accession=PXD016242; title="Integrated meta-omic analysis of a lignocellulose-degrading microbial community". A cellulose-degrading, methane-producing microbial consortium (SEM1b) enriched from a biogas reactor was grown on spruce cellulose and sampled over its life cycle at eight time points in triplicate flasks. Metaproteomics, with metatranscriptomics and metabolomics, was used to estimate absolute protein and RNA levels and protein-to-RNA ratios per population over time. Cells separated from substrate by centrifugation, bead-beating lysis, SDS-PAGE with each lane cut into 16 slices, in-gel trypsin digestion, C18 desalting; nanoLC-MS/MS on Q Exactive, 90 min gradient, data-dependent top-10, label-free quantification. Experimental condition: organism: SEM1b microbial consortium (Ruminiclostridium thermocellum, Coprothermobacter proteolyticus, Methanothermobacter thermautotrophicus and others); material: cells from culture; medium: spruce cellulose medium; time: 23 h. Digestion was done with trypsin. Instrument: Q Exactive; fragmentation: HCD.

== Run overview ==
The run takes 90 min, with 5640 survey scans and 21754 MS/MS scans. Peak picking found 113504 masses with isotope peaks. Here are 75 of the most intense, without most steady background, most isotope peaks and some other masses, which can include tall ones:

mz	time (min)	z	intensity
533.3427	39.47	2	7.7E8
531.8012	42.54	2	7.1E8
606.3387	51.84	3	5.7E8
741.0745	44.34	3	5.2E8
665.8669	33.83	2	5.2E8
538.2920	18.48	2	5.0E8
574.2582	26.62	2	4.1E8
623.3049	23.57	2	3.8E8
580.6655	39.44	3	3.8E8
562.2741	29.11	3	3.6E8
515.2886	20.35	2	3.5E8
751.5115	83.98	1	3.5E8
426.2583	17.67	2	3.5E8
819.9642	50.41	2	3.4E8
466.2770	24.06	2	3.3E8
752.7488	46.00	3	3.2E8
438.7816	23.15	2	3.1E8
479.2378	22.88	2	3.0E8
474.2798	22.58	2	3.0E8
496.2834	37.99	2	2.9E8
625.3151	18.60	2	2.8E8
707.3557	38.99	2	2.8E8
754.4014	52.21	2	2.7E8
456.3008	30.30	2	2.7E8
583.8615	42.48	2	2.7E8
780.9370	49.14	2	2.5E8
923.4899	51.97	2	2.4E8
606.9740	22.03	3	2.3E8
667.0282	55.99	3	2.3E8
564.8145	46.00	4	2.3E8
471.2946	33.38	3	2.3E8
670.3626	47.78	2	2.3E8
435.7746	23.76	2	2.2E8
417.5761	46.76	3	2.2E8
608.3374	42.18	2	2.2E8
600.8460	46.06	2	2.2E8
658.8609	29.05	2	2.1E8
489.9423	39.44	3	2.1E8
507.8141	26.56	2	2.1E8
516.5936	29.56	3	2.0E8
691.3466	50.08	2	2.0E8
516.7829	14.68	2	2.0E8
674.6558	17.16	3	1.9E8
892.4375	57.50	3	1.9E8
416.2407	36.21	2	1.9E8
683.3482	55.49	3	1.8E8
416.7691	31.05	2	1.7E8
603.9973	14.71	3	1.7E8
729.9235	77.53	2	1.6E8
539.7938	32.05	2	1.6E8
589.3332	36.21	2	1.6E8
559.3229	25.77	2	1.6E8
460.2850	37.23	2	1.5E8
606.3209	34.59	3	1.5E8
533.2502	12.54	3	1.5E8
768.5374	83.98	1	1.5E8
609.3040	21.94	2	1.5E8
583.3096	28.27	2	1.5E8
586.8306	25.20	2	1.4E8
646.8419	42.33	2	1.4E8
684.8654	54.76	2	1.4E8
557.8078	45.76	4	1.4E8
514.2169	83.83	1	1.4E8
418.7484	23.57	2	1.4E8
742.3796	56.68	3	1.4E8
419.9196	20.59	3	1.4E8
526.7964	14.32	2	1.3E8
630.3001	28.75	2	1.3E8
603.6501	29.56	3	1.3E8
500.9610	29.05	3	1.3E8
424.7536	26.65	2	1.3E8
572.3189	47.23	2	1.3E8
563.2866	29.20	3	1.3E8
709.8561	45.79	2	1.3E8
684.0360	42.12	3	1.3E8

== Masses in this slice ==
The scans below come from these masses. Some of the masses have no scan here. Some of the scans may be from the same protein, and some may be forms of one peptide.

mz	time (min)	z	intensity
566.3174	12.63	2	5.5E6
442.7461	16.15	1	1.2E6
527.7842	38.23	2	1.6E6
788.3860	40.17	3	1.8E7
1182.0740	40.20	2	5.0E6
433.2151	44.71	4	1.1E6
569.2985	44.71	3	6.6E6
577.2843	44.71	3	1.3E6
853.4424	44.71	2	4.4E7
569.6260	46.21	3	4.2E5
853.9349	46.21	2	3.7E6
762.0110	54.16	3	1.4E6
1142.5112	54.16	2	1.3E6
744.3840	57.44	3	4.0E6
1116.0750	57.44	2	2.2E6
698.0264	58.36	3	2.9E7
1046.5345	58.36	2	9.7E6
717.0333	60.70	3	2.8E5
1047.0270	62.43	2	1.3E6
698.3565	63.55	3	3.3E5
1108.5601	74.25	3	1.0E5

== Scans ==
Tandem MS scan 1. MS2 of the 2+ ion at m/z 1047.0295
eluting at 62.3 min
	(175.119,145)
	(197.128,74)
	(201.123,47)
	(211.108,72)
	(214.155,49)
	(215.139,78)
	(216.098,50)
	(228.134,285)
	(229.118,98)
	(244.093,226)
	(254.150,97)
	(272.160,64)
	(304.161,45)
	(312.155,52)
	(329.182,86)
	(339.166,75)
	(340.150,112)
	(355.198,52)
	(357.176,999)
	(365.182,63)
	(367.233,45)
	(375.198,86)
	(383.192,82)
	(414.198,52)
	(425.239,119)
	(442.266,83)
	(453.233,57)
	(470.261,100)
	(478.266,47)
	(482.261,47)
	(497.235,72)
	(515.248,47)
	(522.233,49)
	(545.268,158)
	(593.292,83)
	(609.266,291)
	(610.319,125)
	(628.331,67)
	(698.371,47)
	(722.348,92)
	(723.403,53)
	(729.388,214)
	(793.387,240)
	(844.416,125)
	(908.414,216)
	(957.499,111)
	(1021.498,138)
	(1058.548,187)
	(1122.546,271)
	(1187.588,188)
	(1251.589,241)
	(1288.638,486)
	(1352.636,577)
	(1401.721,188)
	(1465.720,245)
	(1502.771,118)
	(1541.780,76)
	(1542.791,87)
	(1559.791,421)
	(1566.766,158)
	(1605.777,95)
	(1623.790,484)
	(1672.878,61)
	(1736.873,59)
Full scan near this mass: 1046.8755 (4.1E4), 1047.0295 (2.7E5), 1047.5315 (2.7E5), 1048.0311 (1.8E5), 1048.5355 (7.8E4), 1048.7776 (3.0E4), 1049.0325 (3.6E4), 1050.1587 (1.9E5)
Annotated peaks: {"y1": 175.119, "internal TL-H2O": 197.128, "internal IS": 201.123, "b2-NH3": 211.108, "internal TL": 215.139, "internal NQ[+0.9840]-CO": 216.098, "b2": 228.134, "internal LD": 229.118, "internal NQ[+0.9840]": 244.093, "internal IGT-H2O": 254.150, "internal IGT": 272.160, "y2": 304.161, "a3": 329.182, "b3-H2O": 339.166, "b3-NH3": 340.150, "b3": 357.176, "y3": 375.198, "internal NQ[+0.9840]IG": 414.198, "a4": 442.266, "b4-NH3": 453.233, "b4": 470.261, "y4": 522.233, "y5-CH4SO": 545.268, "y5": 609.266, "b6-H2O": 610.319, "b6": 628.331, "y6": 722.348, "b7-H2O": 723.403, "y7-CH4SO": 729.388, "y7": 793.387, "y8-CH4SO": 844.416, "y8": 908.414, "y9-CH4SO": 957.499, "y9": 1021.498, "y10-CH4SO": 1058.548, "y10": 1122.546, "y11-CH4SO": 1187.588, "y11": 1251.589, "y12-CH4SO": 1288.638, "y12": 1352.636, "y13-CH4SO": 1401.721, "y13": 1465.720, "y14-CH4SO": 1502.771, "y15-CH4SO": 1559.791, "y14": 1566.766, "y15-H2O": 1605.777, "y15": 1623.790, "y16-CH4SO": 1672.878, "y16": 1736.873}
ID: LNQ[+0.9840]IGTLTETLDAISM[+15.9949]AER
Posterior probability: 60%
Runners-up: LN[+0.9840]QIGTLTETLDAISM[+15.9949]AER, probability 35%
The site of the modification is ambiguous.

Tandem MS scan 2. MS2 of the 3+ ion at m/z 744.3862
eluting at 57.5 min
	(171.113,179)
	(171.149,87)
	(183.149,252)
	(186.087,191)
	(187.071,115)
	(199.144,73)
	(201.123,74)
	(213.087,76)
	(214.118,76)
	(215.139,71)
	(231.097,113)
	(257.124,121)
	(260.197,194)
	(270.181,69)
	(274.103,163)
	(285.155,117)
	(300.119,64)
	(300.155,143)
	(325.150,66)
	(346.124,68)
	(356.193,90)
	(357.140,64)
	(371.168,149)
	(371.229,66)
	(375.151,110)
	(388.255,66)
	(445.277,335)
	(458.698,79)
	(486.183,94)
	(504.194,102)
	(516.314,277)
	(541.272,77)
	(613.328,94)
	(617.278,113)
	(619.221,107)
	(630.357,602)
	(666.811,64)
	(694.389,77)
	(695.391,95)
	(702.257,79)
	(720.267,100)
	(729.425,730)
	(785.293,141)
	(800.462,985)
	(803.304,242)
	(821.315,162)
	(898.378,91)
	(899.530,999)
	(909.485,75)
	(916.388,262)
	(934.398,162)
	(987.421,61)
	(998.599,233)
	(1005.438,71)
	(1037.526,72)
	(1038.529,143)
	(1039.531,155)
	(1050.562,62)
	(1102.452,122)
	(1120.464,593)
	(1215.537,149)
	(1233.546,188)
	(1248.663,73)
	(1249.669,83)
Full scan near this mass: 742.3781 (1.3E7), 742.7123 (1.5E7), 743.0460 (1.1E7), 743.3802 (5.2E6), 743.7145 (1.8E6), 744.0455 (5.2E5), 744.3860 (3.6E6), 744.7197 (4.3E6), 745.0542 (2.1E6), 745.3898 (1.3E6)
Annotated peaks: {"internal VA": 171.113, "internal VV-CO": 171.149, "internal NA": 186.087, "internal GE": 187.071, "internal VV": 199.144, "internal ET-H2O": 213.087, "internal VN": 214.118, "internal TI": 215.139, "internal ET": 231.097, "internal AGQ": 257.124, "y2": 260.197, "internal VVA": 270.181, "b3": 274.103, "internal AVN": 285.155, "internal IAD": 300.155, "internal TED": 346.124, "internal AVNA": 356.193, "b4-H2O": 357.140, "internal NAGQ": 371.168, "y3-NH3": 371.229, "b4": 375.151, "y3": 388.255, "y4": 445.277, "b5-H2O": 486.183, "b5": 504.194, "y5": 516.314, "y6-NH3": 613.328, "b6": 619.221, "y6": 630.357, "b7-H2O": 702.257, "b7": 720.267, "y7": 729.425, "y8": 800.462, "b8-H2O": 803.304, "b8": 821.315, "y9": 899.530, "b9-H2O": 916.388, "b9": 934.398, "b10-H2O": 987.421, "y10": 998.599, "b10": 1005.438, "b11-H2O": 1102.452, "b11": 1120.464, "b12-H2O": 1215.537, "b12": 1233.546}
ID: SGETEDTTIADLVVAVNAGQIK
Posterior probability: 99%
Runners-up: none close

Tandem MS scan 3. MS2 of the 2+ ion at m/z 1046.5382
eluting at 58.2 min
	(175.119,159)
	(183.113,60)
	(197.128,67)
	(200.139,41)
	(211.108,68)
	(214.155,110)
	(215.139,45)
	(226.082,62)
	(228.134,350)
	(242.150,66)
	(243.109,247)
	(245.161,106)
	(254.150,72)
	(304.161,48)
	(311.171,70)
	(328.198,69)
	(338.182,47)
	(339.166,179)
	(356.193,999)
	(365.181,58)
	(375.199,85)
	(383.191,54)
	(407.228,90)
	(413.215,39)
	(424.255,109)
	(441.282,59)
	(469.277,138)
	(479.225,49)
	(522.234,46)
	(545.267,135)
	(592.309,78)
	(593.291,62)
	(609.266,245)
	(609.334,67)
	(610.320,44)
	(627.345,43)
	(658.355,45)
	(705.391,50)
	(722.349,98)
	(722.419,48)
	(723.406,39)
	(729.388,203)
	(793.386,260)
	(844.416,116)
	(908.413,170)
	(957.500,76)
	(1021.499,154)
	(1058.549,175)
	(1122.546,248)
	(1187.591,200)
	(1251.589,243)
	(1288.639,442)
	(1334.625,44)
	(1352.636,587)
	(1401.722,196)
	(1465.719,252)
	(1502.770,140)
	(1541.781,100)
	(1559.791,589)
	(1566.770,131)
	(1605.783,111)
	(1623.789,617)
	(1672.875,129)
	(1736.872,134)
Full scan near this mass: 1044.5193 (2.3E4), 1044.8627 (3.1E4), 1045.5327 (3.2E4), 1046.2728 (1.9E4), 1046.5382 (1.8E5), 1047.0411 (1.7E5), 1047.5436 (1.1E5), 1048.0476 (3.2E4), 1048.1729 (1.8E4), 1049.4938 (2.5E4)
Annotated peaks: {"y1": 175.119, "internal TL-H2O": 197.128, "a2": 200.139, "b2-NH3": 211.108, "internal QI-CO": 214.155, "internal TL": 215.139, "b2": 228.134, "internal QI": 242.150, "internal NQ": 243.109, "y2": 304.161, "a3": 328.198, "b3-H2O": 338.182, "b3-NH3": 339.166, "b3": 356.193, "y3": 375.199, "internal NQIG": 413.215, "a4": 441.282, "b4": 469.277, "y4": 522.234, "y5-CH4SO": 545.267, "y5": 609.266, "b6-H2O": 609.334, "b6-NH3": 610.320, "b6": 627.345, "y6-CH4SO": 658.355, "y6": 722.349, "b7-H2O": 722.419, "b7-NH3": 723.406, "y7-CH4SO": 729.388, "y7": 793.386, "y8-CH4SO": 844.416, "y8": 908.413, "y9-CH4SO": 957.500, "y9": 1021.499, "y10-CH4SO": 1058.549, "y10": 1122.546, "y11-CH4SO": 1187.591, "y11": 1251.589, "y12-CH4SO": 1288.639, "y12-H2O": 1334.625, "y12": 1352.636, "y13-CH4SO": 1401.722, "y13": 1465.719, "y14-CH4SO": 1502.770, "y15-CH4SO": 1559.791, "y14": 1566.770, "y15-H2O": 1605.783, "y15": 1623.789, "y16-CH4SO": 1672.875, "y16": 1736.872}
ID: LNQIGTLTETLDAISM[+15.9949]AER
Posterior probability: 99%
Runners-up: none close

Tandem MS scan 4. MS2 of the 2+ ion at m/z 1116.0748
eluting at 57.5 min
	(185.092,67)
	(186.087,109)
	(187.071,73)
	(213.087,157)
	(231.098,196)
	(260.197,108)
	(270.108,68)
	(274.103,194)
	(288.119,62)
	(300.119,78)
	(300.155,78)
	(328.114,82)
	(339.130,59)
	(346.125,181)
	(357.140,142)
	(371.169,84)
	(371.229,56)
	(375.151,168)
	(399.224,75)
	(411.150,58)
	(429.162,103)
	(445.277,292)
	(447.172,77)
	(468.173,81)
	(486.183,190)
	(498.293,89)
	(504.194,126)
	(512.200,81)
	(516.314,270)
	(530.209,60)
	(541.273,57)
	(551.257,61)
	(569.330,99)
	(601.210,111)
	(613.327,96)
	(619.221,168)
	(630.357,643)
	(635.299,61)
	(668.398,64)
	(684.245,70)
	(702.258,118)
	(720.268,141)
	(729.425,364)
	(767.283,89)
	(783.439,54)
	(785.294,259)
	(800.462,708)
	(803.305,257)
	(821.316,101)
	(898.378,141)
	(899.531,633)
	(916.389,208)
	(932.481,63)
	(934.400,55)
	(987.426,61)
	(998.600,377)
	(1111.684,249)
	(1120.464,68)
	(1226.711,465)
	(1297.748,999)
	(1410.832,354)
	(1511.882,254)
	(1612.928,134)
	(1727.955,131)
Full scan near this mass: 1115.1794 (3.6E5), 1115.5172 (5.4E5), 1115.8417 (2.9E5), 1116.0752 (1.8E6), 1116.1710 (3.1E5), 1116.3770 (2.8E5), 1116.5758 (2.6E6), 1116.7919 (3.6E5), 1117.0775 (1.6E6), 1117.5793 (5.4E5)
The same neutral mass as scan 2, in a different charge state and at about the same time. Recurring here: that scan's y2, y4, y5, y6, y7, y8, y9 and y10.
Annotated peaks: {"internal NA": 186.087, "internal GE": 187.071, "internal ET-H2O": 213.087, "internal ET": 231.098, "y2": 260.197, "internal GET-H2O": 270.108, "b3": 274.103, "internal GET": 288.119, "internal IAD": 300.155, "internal TED-H2O": 328.114, "internal TED": 346.125, "b4-H2O": 357.140, "internal NAGQ": 371.169, "y3-NH3": 371.229, "b4": 375.151, "internal ADLV": 399.224, "y4": 445.277, "internal TEDT": 447.172, "b5-H2O": 486.183, "b5": 504.194, "y5": 516.314, "b6-H2O": 601.210, "y6-NH3": 613.327, "b6": 619.221, "y6": 630.357, "b7-H2O": 702.258, "b7": 720.268, "y7": 729.425, "y8-NH3": 783.439, "y8": 800.462, "b8-H2O": 803.305, "b8": 821.316, "y9": 899.531, "b9-H2O": 916.389, "b9": 934.400, "b10-H2O": 987.426, "y10": 998.600, "y11": 1111.684, "b11": 1120.464, "y12": 1226.711, "y13": 1297.748, "y14": 1410.832, "y15": 1511.882, "y16": 1612.928, "y17": 1727.955}
ID: SGETEDTTIADLVVAVNAGQIK
Posterior probability: 99%
Runners-up: none close

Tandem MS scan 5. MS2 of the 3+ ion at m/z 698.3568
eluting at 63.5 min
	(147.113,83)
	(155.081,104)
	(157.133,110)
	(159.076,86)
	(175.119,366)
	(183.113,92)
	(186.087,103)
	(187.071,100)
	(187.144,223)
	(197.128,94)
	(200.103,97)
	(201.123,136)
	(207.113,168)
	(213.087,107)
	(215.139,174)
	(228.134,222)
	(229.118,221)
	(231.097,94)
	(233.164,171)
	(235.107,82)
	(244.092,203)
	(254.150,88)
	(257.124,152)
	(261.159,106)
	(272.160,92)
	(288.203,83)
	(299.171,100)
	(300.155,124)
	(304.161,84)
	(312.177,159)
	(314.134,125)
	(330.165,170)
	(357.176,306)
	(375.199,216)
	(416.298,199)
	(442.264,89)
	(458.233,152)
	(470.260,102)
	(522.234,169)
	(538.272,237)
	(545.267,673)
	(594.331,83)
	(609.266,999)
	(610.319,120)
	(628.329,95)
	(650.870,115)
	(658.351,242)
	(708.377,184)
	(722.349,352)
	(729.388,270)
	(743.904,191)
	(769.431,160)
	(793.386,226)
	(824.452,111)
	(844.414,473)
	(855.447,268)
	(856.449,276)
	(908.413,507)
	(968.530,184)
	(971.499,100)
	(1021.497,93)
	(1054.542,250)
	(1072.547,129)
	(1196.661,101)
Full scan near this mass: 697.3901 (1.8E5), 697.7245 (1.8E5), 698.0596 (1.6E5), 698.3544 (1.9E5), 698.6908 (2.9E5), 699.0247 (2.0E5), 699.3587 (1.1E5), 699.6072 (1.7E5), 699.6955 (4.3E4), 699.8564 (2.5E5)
Relative to scan 3, the neutral mass is about 0.99 Da heavier. Shared peaks include scan 3's y2, y3, y4, y5, y6, y7, y8 and y9. Moved by the same mass: that scan's b2 to 229.118, b3 to 357.176, b4 to 470.260, b6 to 628.329.
Annotated peaks: {"y1": 175.119, "a2": 201.123, "b2": 229.118, "internal IGT-H2O": 254.150, "internal IGT": 272.160, "internal QIG": 299.171, "internal LDA": 300.155, "y2": 304.161, "internal TLD": 330.165, "b3": 357.176, "y3": 375.199, "a4": 442.264, "y4-CH4SO": 458.233, "b4": 470.260, "y4": 522.234, "y5-CH4SO": 545.267, "y5": 609.266, "b6-H2O": 610.319, "b6": 628.329, "y6-CH4SO": 658.351, "y6": 722.349, "y7-CH4SO": 729.388, "y7": 793.386, "b8-H2O": 824.452, "y8-CH4SO": 844.414, "y8": 908.413, "b9": 971.499, "y9": 1021.497, "b10-H2O": 1054.542, "b10": 1072.547}
ID: LN[+0.9840]QIGTLTETLDAISM[+15.9949]AER
Posterior probability: 50%
Runners-up: LNQ[+0.9840]IGTLTETLDAISM[+15.9949]AER, probability 45%
The site of the modification is ambiguous.

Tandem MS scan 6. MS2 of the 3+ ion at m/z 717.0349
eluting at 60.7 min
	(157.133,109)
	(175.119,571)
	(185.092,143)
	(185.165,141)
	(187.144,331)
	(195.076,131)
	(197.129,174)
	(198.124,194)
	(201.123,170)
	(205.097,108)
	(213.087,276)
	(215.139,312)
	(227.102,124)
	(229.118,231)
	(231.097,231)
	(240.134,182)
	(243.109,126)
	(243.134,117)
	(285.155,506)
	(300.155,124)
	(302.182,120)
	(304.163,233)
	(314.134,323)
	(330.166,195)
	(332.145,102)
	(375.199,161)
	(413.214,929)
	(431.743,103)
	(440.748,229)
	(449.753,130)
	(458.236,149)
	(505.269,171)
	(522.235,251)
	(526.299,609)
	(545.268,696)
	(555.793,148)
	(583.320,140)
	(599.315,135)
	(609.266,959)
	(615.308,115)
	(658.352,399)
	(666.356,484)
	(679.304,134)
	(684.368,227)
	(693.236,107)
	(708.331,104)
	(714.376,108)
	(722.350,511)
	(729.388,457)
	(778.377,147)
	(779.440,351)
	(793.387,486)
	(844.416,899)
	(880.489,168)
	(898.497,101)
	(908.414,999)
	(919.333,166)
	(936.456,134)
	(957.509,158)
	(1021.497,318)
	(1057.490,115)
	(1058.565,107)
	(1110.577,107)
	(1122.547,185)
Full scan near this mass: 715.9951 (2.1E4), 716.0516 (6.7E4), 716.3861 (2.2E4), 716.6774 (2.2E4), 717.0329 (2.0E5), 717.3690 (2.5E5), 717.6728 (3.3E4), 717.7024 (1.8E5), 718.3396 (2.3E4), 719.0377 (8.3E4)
Compared with scan 3, the neutral mass is about 57.02 Da heavier. The peaks in common include that scan's y3, y4, y5, y6, y7, y8, y9 and y10. Moved by the same mass: scan 3's b2 to 285.155, b3 to 413.214, b4 to 526.299, b6 to 684.368.
Annotated peaks: {"y1": 175.119, "internal TL-CO": 187.144, "internal TL-H2O": 197.129, "internal IS": 201.123, "internal TE-H2O": 213.087, "internal TL": 215.139, "internal LD": 229.118, "internal TE": 231.097, "internal NQ": 243.109, "b2": 285.155, "internal LDA": 300.155, "y2": 304.163, "internal TET-H2O": 314.134, "internal TLD": 330.166, "internal TET": 332.145, "y3": 375.199, "b3": 413.214, "y4-CH4SO": 458.236, "y4": 522.235, "b4": 526.299, "y5-CH4SO": 545.268, "b5": 583.320, "y5": 609.266, "y6-CH4SO": 658.352, "b6-H2O": 666.356, "b6": 684.368, "y6": 722.350, "y7-CH4SO": 729.388, "b7-H2O": 779.440, "y7": 793.387, "y8-CH4SO": 844.416, "b8-H2O": 880.489, "b8": 898.497, "y8": 908.414, "y9": 1021.497, "b10-H2O": 1110.577, "y10": 1122.547}
ID: [+57.0215]-LNQIGTLTETLDAISM[+15.9949]AER
Posterior probability: 70%
Runners-up: none close

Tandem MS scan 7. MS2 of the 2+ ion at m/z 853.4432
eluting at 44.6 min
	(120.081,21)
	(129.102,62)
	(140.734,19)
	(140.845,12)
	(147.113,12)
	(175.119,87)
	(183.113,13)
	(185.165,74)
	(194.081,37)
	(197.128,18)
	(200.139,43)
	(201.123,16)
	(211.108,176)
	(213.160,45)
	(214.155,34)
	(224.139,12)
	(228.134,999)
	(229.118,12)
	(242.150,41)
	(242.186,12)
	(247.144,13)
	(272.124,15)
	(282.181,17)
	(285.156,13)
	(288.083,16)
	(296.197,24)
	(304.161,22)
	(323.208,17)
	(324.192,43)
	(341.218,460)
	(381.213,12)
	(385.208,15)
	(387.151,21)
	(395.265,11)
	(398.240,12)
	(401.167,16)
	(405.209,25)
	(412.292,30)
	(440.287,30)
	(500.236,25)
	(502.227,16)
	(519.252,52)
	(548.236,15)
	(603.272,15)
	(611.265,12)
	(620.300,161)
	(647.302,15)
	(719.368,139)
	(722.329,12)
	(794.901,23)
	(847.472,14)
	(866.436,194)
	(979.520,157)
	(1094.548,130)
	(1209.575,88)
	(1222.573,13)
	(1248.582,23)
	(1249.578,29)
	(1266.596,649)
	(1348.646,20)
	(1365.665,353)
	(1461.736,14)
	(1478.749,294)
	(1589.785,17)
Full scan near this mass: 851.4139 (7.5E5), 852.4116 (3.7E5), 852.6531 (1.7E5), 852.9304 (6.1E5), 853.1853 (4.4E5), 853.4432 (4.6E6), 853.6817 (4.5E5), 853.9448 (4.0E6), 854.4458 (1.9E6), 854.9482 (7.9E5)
Annotated peaks: {"F immonium": 120.081, "y1": 175.119, "internal VT-H2O": 183.113, "internal LV-CO": 185.165, "a2": 200.139, "internal VT": 201.123, "b2-NH3": 211.108, "internal LV": 213.160, "internal QL-CO": 214.155, "b2": 228.134, "internal DL": 229.118, "internal QL": 242.150, "internal FV": 247.144, "internal VGD": 272.124, "internal GDD": 288.083, "y2": 304.161, "b3-H2O": 323.208, "b3-NH3": 324.192, "b3": 341.218, "internal LVGD": 385.208, "internal VGDD": 387.151, "internal QLVG": 398.240, "internal GDDL": 401.167, "y3": 405.209, "a4": 412.292, "b4": 440.287, "y4-NH3": 502.227, "y4": 519.252, "y5-NH3": 603.272, "y5": 620.300, "y6": 719.368, "y14-H2O 2+": 794.901, "y7": 866.436, "y8": 979.520, "y9": 1094.548, "y10": 1209.575, "y11-H2O": 1248.582, "y11-NH3": 1249.578, "y11": 1266.596, "y12-NH3": 1348.646, "y12": 1365.665, "y13": 1478.749, "y14-NH3": 1589.785}
ID: VQLVGDDLFVTNTER
Posterior probability: 99%
Runners-up: none close

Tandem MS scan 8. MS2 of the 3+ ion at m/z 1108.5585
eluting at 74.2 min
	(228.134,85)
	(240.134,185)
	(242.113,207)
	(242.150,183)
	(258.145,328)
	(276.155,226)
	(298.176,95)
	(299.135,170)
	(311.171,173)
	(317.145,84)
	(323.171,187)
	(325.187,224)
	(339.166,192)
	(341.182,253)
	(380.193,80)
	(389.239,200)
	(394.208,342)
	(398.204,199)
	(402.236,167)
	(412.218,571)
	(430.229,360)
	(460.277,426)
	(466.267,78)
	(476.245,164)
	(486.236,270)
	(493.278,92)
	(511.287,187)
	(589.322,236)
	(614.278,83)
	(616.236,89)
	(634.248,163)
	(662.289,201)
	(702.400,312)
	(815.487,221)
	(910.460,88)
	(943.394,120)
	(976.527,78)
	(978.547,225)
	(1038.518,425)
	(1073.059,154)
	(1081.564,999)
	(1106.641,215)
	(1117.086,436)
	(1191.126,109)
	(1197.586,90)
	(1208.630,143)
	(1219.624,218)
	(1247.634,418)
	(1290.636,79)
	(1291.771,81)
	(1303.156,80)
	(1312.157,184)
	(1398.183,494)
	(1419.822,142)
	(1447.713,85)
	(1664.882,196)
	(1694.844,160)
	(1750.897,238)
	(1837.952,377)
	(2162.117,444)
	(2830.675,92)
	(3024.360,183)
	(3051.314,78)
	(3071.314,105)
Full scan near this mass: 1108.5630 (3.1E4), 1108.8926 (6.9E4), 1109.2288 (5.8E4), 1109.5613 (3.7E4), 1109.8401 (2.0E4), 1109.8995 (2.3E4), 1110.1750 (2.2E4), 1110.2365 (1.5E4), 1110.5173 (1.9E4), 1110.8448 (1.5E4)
Annotated peaks: {"internal NL": 228.134, "b3-H2O": 240.134, "b3": 258.145, "y2": 276.155, "internal PNL": 325.187, "b4-H2O": 341.182, "y3": 389.239, "a5": 402.236, "b5-H2O": 412.218, "b5": 430.229, "y4": 460.277, "b6-H2O": 511.287, "y5": 589.322, "internal PNLSSN[+0.9840]": 614.278, "y6": 702.400, "y7": 815.487, "y16-H2O 2+": 910.460, "y8": 978.547, "y19-NH3 2+": 1073.059, "y19 2+": 1081.564, "y9": 1106.641, "y20 2+": 1117.086, "y23 2+": 1247.634, "y24-H2O 2+": 1303.156, "y24 2+": 1312.157, "y26 2+": 1398.183, "y12": 1419.822, "y27 2+": 1447.713, "y15": 1750.897, "y16": 1837.952, "y19": 2162.117}
ID: GLSTAVGDEGGFAPNLSSN[+0.9840]EEAIKYIIEAIEK
Posterior probability: 90%
Runners-up: none close

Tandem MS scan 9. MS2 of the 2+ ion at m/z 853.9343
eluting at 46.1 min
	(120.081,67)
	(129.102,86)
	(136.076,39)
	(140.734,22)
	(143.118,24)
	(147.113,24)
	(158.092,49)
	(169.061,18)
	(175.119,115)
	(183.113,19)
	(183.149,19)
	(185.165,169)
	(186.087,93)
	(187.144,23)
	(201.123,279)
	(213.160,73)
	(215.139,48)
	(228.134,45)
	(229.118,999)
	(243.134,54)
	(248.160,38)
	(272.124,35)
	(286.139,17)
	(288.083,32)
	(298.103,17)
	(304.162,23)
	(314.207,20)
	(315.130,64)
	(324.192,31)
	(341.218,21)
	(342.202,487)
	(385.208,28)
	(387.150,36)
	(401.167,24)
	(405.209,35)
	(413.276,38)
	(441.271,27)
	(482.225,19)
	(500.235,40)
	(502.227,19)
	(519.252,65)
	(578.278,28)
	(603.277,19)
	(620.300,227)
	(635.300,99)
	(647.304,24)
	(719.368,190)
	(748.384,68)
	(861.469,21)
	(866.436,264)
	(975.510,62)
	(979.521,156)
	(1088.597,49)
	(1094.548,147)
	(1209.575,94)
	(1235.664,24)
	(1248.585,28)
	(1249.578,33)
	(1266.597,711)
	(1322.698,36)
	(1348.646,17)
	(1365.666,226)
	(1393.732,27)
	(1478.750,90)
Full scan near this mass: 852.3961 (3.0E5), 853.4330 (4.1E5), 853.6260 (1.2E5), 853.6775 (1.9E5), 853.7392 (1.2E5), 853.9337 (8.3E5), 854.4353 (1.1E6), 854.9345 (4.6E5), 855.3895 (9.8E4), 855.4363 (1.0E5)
Relative to scan 7, the neutral mass is about 0.98 Da heavier. Shared peaks include scan 7's y6, y7, y8, y9, y10, y11, y12 and y13. Moved by the same mass: that scan's b2 to 229.118, b3 to 342.202, b4 to 441.271.
Annotated peaks: {"F immonium": 120.081, "y1-NH3": 158.092, "y1": 175.119, "internal LV-CO": 185.165, "a2": 201.123, "internal LV": 213.160, "internal Q[+0.9840]L-CO": 215.139, "b2": 229.118, "internal Q[+0.9840]L": 243.134, "internal VGD": 272.124, "internal GDD": 288.083, "y2": 304.162, "a3": 314.207, "b3-H2O": 324.192, "b3": 342.202, "internal LVGD": 385.208, "internal VGDD": 387.150, "internal GDDL": 401.167, "y3": 405.209, "a4": 413.276, "b4": 441.271, "y4-NH3": 502.227, "y4": 519.252, "y5-NH3": 603.277, "y5": 620.300, "y6": 719.368, "y7": 866.436, "y8": 979.521, "y9": 1094.548, "y10": 1209.575, "y11-H2O": 1248.585, "y11-NH3": 1249.578, "y11": 1266.597, "y12-NH3": 1348.646, "y12": 1365.666, "y13": 1478.750}
ID: VQ[+0.9840]LVGDDLFVTNTER
Posterior probability: 98%
Runners-up: none close

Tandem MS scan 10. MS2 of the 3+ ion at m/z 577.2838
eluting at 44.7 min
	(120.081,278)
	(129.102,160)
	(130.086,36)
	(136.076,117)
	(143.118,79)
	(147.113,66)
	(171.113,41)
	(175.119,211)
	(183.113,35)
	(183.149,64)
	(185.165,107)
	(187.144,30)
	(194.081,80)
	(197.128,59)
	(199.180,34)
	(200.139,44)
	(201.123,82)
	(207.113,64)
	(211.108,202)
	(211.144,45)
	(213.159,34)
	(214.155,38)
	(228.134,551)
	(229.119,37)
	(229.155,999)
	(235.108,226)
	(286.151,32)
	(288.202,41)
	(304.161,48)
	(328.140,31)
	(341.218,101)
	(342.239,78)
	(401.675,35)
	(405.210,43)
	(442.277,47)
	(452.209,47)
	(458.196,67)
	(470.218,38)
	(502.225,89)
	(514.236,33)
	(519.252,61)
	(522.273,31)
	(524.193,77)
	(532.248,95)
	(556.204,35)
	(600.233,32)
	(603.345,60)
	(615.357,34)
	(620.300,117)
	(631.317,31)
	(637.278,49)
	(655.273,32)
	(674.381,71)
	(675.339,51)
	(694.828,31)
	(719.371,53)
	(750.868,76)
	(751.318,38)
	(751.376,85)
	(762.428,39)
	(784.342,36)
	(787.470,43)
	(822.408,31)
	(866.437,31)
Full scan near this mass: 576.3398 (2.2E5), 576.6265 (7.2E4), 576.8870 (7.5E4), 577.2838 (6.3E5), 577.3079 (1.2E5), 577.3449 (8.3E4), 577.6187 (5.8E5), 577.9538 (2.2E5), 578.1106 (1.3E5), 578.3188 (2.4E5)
Compared with scan 7, the neutral mass is about 23.96 Da heavier. The peaks in common include that scan's b3, y1, y2, y3, y4, y5, y6 and y7.
Annotated peaks: {"F immonium": 120.081, "y1": 175.119, "a2": 200.139, "b2-NH3": 211.108, "b2": 228.134, "y2-H2O": 286.151, "y2": 304.161, "b3": 341.218, "y3": 405.210, "y4-NH3": 502.225, "y4": 519.252, "y5": 620.300, "y6": 719.371, "b7": 751.318, "y7": 866.437}
ID: VQLVGDDLFVTNTER with an aluminium ion in place of three protons (+23.958 Da) (unlocalised)
Posterior probability: 90%
Runners-up: none close

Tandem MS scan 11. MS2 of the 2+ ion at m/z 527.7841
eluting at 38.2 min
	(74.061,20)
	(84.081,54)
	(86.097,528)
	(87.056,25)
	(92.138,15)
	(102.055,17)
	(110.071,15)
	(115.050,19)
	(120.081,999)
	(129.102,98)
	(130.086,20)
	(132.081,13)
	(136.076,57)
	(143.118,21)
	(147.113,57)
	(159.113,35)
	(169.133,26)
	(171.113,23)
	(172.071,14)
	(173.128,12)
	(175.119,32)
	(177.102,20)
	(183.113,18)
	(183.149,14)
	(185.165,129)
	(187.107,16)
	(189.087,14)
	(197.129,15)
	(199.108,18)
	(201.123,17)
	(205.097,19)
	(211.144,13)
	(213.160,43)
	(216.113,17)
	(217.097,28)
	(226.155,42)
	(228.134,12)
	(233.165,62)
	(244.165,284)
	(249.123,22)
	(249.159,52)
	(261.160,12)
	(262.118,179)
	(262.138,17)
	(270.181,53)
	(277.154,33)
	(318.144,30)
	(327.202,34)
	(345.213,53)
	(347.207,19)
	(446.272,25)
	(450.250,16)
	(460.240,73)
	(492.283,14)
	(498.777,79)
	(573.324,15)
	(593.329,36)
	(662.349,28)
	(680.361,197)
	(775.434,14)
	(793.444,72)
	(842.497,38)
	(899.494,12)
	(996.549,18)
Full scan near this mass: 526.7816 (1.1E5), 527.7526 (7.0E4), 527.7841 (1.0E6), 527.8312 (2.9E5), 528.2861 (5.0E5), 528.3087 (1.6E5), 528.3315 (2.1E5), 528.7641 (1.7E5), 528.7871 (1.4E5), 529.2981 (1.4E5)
Annotated peaks: no assignments
ID: no peptide assigned

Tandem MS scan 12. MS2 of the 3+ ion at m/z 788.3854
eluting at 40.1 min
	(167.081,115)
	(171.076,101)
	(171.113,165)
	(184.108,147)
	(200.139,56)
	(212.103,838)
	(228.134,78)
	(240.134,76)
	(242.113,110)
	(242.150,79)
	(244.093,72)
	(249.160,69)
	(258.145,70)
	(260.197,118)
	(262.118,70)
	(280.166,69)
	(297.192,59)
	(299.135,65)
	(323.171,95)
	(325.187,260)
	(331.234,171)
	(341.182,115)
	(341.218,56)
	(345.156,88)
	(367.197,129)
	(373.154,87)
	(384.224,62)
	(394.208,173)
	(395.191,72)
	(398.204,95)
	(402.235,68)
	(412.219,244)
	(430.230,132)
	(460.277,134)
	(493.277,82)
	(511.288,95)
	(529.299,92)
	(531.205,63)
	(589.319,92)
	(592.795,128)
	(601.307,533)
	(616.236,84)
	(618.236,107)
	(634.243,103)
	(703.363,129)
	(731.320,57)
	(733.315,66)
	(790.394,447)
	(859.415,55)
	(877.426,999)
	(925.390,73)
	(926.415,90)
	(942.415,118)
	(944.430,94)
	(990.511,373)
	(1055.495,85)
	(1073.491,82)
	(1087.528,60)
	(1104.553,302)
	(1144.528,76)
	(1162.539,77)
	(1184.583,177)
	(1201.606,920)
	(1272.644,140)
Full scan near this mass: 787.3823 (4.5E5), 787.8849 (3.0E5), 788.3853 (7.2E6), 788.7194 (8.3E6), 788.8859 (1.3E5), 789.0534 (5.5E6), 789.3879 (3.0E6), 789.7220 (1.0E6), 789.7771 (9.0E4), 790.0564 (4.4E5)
Against scan 8, this peptide measures about 960.52 Da lighter. The peaks in common include that scan's b3 and b5. Shifted by that mass, divided by the ion's charge: scan 8's y15 to 790.394 (y7 here), y16 to 877.426 (y8 here), y19 to 1201.606 (y11 here), y19 2+ to 601.307 (y11 2+ here).
Annotated peaks: {"b2": 171.113, "internal PN-CO": 184.108, "internal NL-CO": 200.139, "internal PN": 212.103, "internal NL": 228.134, "b3-H2O": 240.134, "internal NE": 244.093, "b3": 258.145, "y2": 260.197, "internal GGF": 262.118, "internal PNL": 325.187, "y3": 331.234, "b4-H2O": 341.182, "a5": 402.235, "b5-H2O": 412.219, "b5": 430.230, "y4": 460.277, "b6-H2O": 511.288, "b6": 529.299, "y5": 589.319, "y11-NH3 2+": 592.795, "y11 2+": 601.307, "y6": 703.363, "y7": 790.394, "y8-H2O": 859.415, "y8": 877.426, "b11-H2O": 926.415, "b11": 944.430, "y9": 990.511, "b12-H2O": 1073.491, "y10-NH3": 1087.528, "y10": 1104.553, "b13-H2O": 1144.528, "b13": 1162.539, "y11-NH3": 1184.583, "y11": 1201.606, "y12": 1272.644}
ID: GLSTAVGDEGGFAPNLSSNEEAIK
Posterior probability: 99%
Runners-up: none close

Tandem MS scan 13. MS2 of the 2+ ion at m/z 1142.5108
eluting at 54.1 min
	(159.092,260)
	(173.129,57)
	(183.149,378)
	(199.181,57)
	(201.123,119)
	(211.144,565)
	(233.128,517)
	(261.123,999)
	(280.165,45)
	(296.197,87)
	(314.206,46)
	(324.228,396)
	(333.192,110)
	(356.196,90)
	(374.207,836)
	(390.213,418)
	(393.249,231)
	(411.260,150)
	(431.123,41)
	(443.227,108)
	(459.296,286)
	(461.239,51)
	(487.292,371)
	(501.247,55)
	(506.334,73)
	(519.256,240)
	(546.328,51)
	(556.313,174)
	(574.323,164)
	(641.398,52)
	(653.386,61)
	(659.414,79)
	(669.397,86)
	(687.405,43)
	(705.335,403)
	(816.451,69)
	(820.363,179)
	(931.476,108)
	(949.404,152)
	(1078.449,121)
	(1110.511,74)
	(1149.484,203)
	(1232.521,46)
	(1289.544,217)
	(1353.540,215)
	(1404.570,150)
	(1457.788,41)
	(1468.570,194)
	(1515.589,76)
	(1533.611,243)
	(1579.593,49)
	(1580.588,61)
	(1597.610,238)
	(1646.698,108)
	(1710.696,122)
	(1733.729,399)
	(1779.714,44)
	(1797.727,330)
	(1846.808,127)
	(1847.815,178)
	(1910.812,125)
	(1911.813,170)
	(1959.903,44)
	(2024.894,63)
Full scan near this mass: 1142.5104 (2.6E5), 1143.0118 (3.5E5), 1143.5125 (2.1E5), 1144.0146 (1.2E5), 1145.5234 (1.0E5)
Annotated peaks: {"W immonium": 159.092, "internal IS-CO": 173.129, "internal PI-CO": 183.149, "internal IS": 201.123, "internal PI": 211.144, "a2": 233.128, "b2": 261.123, "internal IIS-H2O": 296.197, "internal IIS": 314.206, "internal PII": 324.228, "y2": 333.192, "b3-H2O": 356.196, "b3": 374.207, "y3": 390.213, "internal PIIS": 411.260, "a4": 459.296, "b4": 487.292, "y4-H2O": 501.247, "y4": 519.256, "a5": 546.328, "b5-H2O": 556.313, "b5": 574.323, "internal PIISIE": 653.386, "a6": 659.414, "b6-H2O": 669.397, "b6": 687.405, "y5": 705.335, "b7": 816.451, "y6": 820.363, "b8": 931.476, "y7": 949.404, "y8": 1078.449, "parent-CH4SO 2+": 1110.511, "y9": 1149.484, "y10-CH4SO": 1232.521, "y11-CH4SO": 1289.544, "y11": 1353.540, "y12-CH4SO": 1404.570, "y12": 1468.570, "y13-CH4SO": 1533.611, "y13-H2O": 1579.593, "y13-NH3": 1580.588, "y13": 1597.610, "y14-CH4SO": 1646.698, "y14": 1710.696, "y15-CH4SO": 1733.729, "y15-H2O": 1779.714, "y15": 1797.727, "y16-CH4SO": 1846.808, "y16-CH4SO isotope": 1847.815, "y16": 1910.812, "y16 isotope": 1911.813, "y17-CH4SO": 1959.903}
ID: YPIISIEDGM[+15.9949]AEEDWEGWK
Posterior probability: 99%
Runners-up: none close

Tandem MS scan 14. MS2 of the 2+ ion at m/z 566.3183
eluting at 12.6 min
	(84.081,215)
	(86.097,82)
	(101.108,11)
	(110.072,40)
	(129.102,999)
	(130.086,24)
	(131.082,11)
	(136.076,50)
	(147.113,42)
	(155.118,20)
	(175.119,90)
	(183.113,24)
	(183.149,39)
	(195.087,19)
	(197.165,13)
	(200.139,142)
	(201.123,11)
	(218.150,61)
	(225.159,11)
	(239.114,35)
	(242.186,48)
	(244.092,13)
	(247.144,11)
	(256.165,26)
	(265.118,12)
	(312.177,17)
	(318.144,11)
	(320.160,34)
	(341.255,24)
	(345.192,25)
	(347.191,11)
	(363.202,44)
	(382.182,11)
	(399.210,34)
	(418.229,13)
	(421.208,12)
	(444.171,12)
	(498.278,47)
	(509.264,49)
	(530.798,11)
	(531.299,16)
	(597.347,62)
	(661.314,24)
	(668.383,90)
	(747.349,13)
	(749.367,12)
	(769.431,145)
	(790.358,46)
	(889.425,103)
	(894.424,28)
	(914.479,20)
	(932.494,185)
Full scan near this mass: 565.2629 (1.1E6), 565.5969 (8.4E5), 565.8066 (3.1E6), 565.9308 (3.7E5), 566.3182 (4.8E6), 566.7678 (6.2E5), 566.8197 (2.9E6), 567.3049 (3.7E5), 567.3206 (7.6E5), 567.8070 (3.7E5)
Annotated peaks: {"K-NH3 immonium": 84.081, "K immonium": 101.108, "H immonium": 110.072, "Y immonium": 136.076, "y1": 175.119, "b2-NH3": 183.113, "b2": 200.139, "y2": 312.177, "b3-H2O": 345.192, "b3": 363.202, "y3-NH3": 382.182, "y3": 399.210, "y4": 498.278, "y9 2+": 530.798, "y5": 597.347, "y6": 668.383, "y7": 769.431, "y8-H2O": 914.479, "y8": 932.494}
ID: AKYTAVVSHR
Posterior probability: 99%
Runners-up: none close

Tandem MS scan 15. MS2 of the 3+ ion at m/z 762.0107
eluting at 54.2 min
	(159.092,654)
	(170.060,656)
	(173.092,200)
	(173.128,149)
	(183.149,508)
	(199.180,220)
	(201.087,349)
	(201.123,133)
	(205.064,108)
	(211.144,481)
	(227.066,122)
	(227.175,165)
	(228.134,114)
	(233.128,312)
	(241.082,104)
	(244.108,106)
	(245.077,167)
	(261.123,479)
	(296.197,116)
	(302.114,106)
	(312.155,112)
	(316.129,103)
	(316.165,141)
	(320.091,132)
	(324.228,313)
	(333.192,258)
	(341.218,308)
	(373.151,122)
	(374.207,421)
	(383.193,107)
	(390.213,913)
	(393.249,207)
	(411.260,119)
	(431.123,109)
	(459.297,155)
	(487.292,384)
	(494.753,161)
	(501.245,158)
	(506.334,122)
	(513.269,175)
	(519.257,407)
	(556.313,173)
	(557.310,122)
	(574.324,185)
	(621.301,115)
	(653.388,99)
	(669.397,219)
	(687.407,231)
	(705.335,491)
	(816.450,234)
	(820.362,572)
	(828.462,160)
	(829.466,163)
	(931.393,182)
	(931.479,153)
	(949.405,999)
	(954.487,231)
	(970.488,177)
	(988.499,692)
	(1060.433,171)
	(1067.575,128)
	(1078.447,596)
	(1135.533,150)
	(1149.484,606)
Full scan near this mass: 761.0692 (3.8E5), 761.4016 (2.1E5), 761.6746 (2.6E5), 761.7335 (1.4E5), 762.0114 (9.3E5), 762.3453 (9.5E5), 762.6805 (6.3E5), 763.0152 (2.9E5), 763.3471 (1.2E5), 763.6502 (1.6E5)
The same neutral mass as scan 13, at another charge and at about the same time. Shared peaks include that scan's y2, y3, y4, y5, y6, y7, y8 and y9.
Annotated peaks: {"W immonium": 159.092, "internal AE-CO": 173.092, "internal IS-CO": 173.128, "internal PI-CO": 183.149, "internal II-CO": 199.180, "internal AE": 201.087, "internal IS": 201.123, "internal GM[+15.9949]": 205.064, "internal PI": 211.144, "internal ED-H2O": 227.066, "internal II": 227.175, "a2": 233.128, "internal GW": 244.108, "internal ED": 245.077, "b2": 261.123, "internal DW": 302.114, "internal WE": 316.129, "y2-NH3": 316.165, "internal DGM[+15.9949]": 320.091, "internal PII": 324.228, "y2": 333.192, "internal WEG": 373.151, "b3": 374.207, "y3": 390.213, "internal PIIS": 411.260, "a4": 459.297, "b4": 487.292, "y4-H2O": 501.245, "y4": 519.257, "b5-H2O": 556.313, "b5": 574.324, "internal PIISIE": 653.388, "b6-H2O": 669.397, "b6": 687.407, "y5": 705.335, "b7": 816.450, "y6": 820.362, "y7-H2O": 931.393, "b8": 931.479, "y7": 949.405, "b9-H2O": 970.488, "b9": 988.499, "y8-H2O": 1060.433, "y8": 1078.447, "b10": 1135.533, "y9": 1149.484}
ID: YPIISIEDGM[+15.9949]AEEDWEGWK
Posterior probability: 90%
Runners-up: PYIISIEDGM[+15.9949]AEEDWEGWK, probability 10%
These differ by one swap of neighbours.

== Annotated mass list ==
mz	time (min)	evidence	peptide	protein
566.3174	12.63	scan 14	AKYTAVVSHR	eno
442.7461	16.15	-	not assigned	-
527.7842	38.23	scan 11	not assigned	-
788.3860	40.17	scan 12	GLSTAVGDEGGFAPNLSSNEEAIK	eno
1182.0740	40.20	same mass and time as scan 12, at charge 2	GLSTAVGDEGGFAPNLSSNEEAIK	eno
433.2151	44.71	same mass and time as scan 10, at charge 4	VQLVGDDLFVTNTER with an aluminium ion in place of three protons (+23.958 Da); the site is not settled	eno
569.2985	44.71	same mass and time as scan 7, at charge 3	VQLVGDDLFVTNTER	eno
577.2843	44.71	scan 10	VQLVGDDLFVTNTER, carrying an aluminium ion in place of three protons (+23.958 Da) at an undetermined site	eno
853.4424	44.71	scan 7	VQLVGDDLFVTNTER	eno
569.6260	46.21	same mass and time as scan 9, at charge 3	VQ[+0.9840]LVGDDLFVTNTER	eno
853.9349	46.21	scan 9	VQ[+0.9840]LVGDDLFVTNTER	eno
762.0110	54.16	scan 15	YPIISIEDGM[+15.9949]AEEDWEGWK	eno
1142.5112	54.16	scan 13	YPIISIEDGM[+15.9949]AEEDWEGWK	eno
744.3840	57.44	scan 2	SGETEDTTIADLVVAVNAGQIK	eno
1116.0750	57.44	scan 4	SGETEDTTIADLVVAVNAGQIK	eno
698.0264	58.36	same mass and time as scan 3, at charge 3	LNQIGTLTETLDAISM[+15.9949]AER	eno
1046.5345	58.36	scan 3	LNQIGTLTETLDAISM[+15.9949]AER	eno
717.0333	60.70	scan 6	[+57.0215]-LNQIGTLTETLDAISM[+15.9949]AER (uncertain)	eno, if the peptide is right
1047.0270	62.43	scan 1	LNQ[+0.9840]IGTLTETLDAISM[+15.9949]AER (site uncertain)	eno
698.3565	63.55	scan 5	LN[+0.9840]QIGTLTETLDAISM[+15.9949]AER (site uncertain)	eno
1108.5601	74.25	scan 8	GLSTAVGDEGGFAPNLSSN[+0.9840]EEAIKYIIEAIEK	eno

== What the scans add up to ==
- Scans 1, 2, 3, 4, 5, 7, 8, 9, 10, 12, 13, 14 and 15: 7 peptides of Enolase (eno, F4LQU7, Tepidanaerobacter acetatoxydans). These scans cover residues 197-228, 279-297, 307-321 and 338-388 of its 428 residues. Scan 6 may belong here too.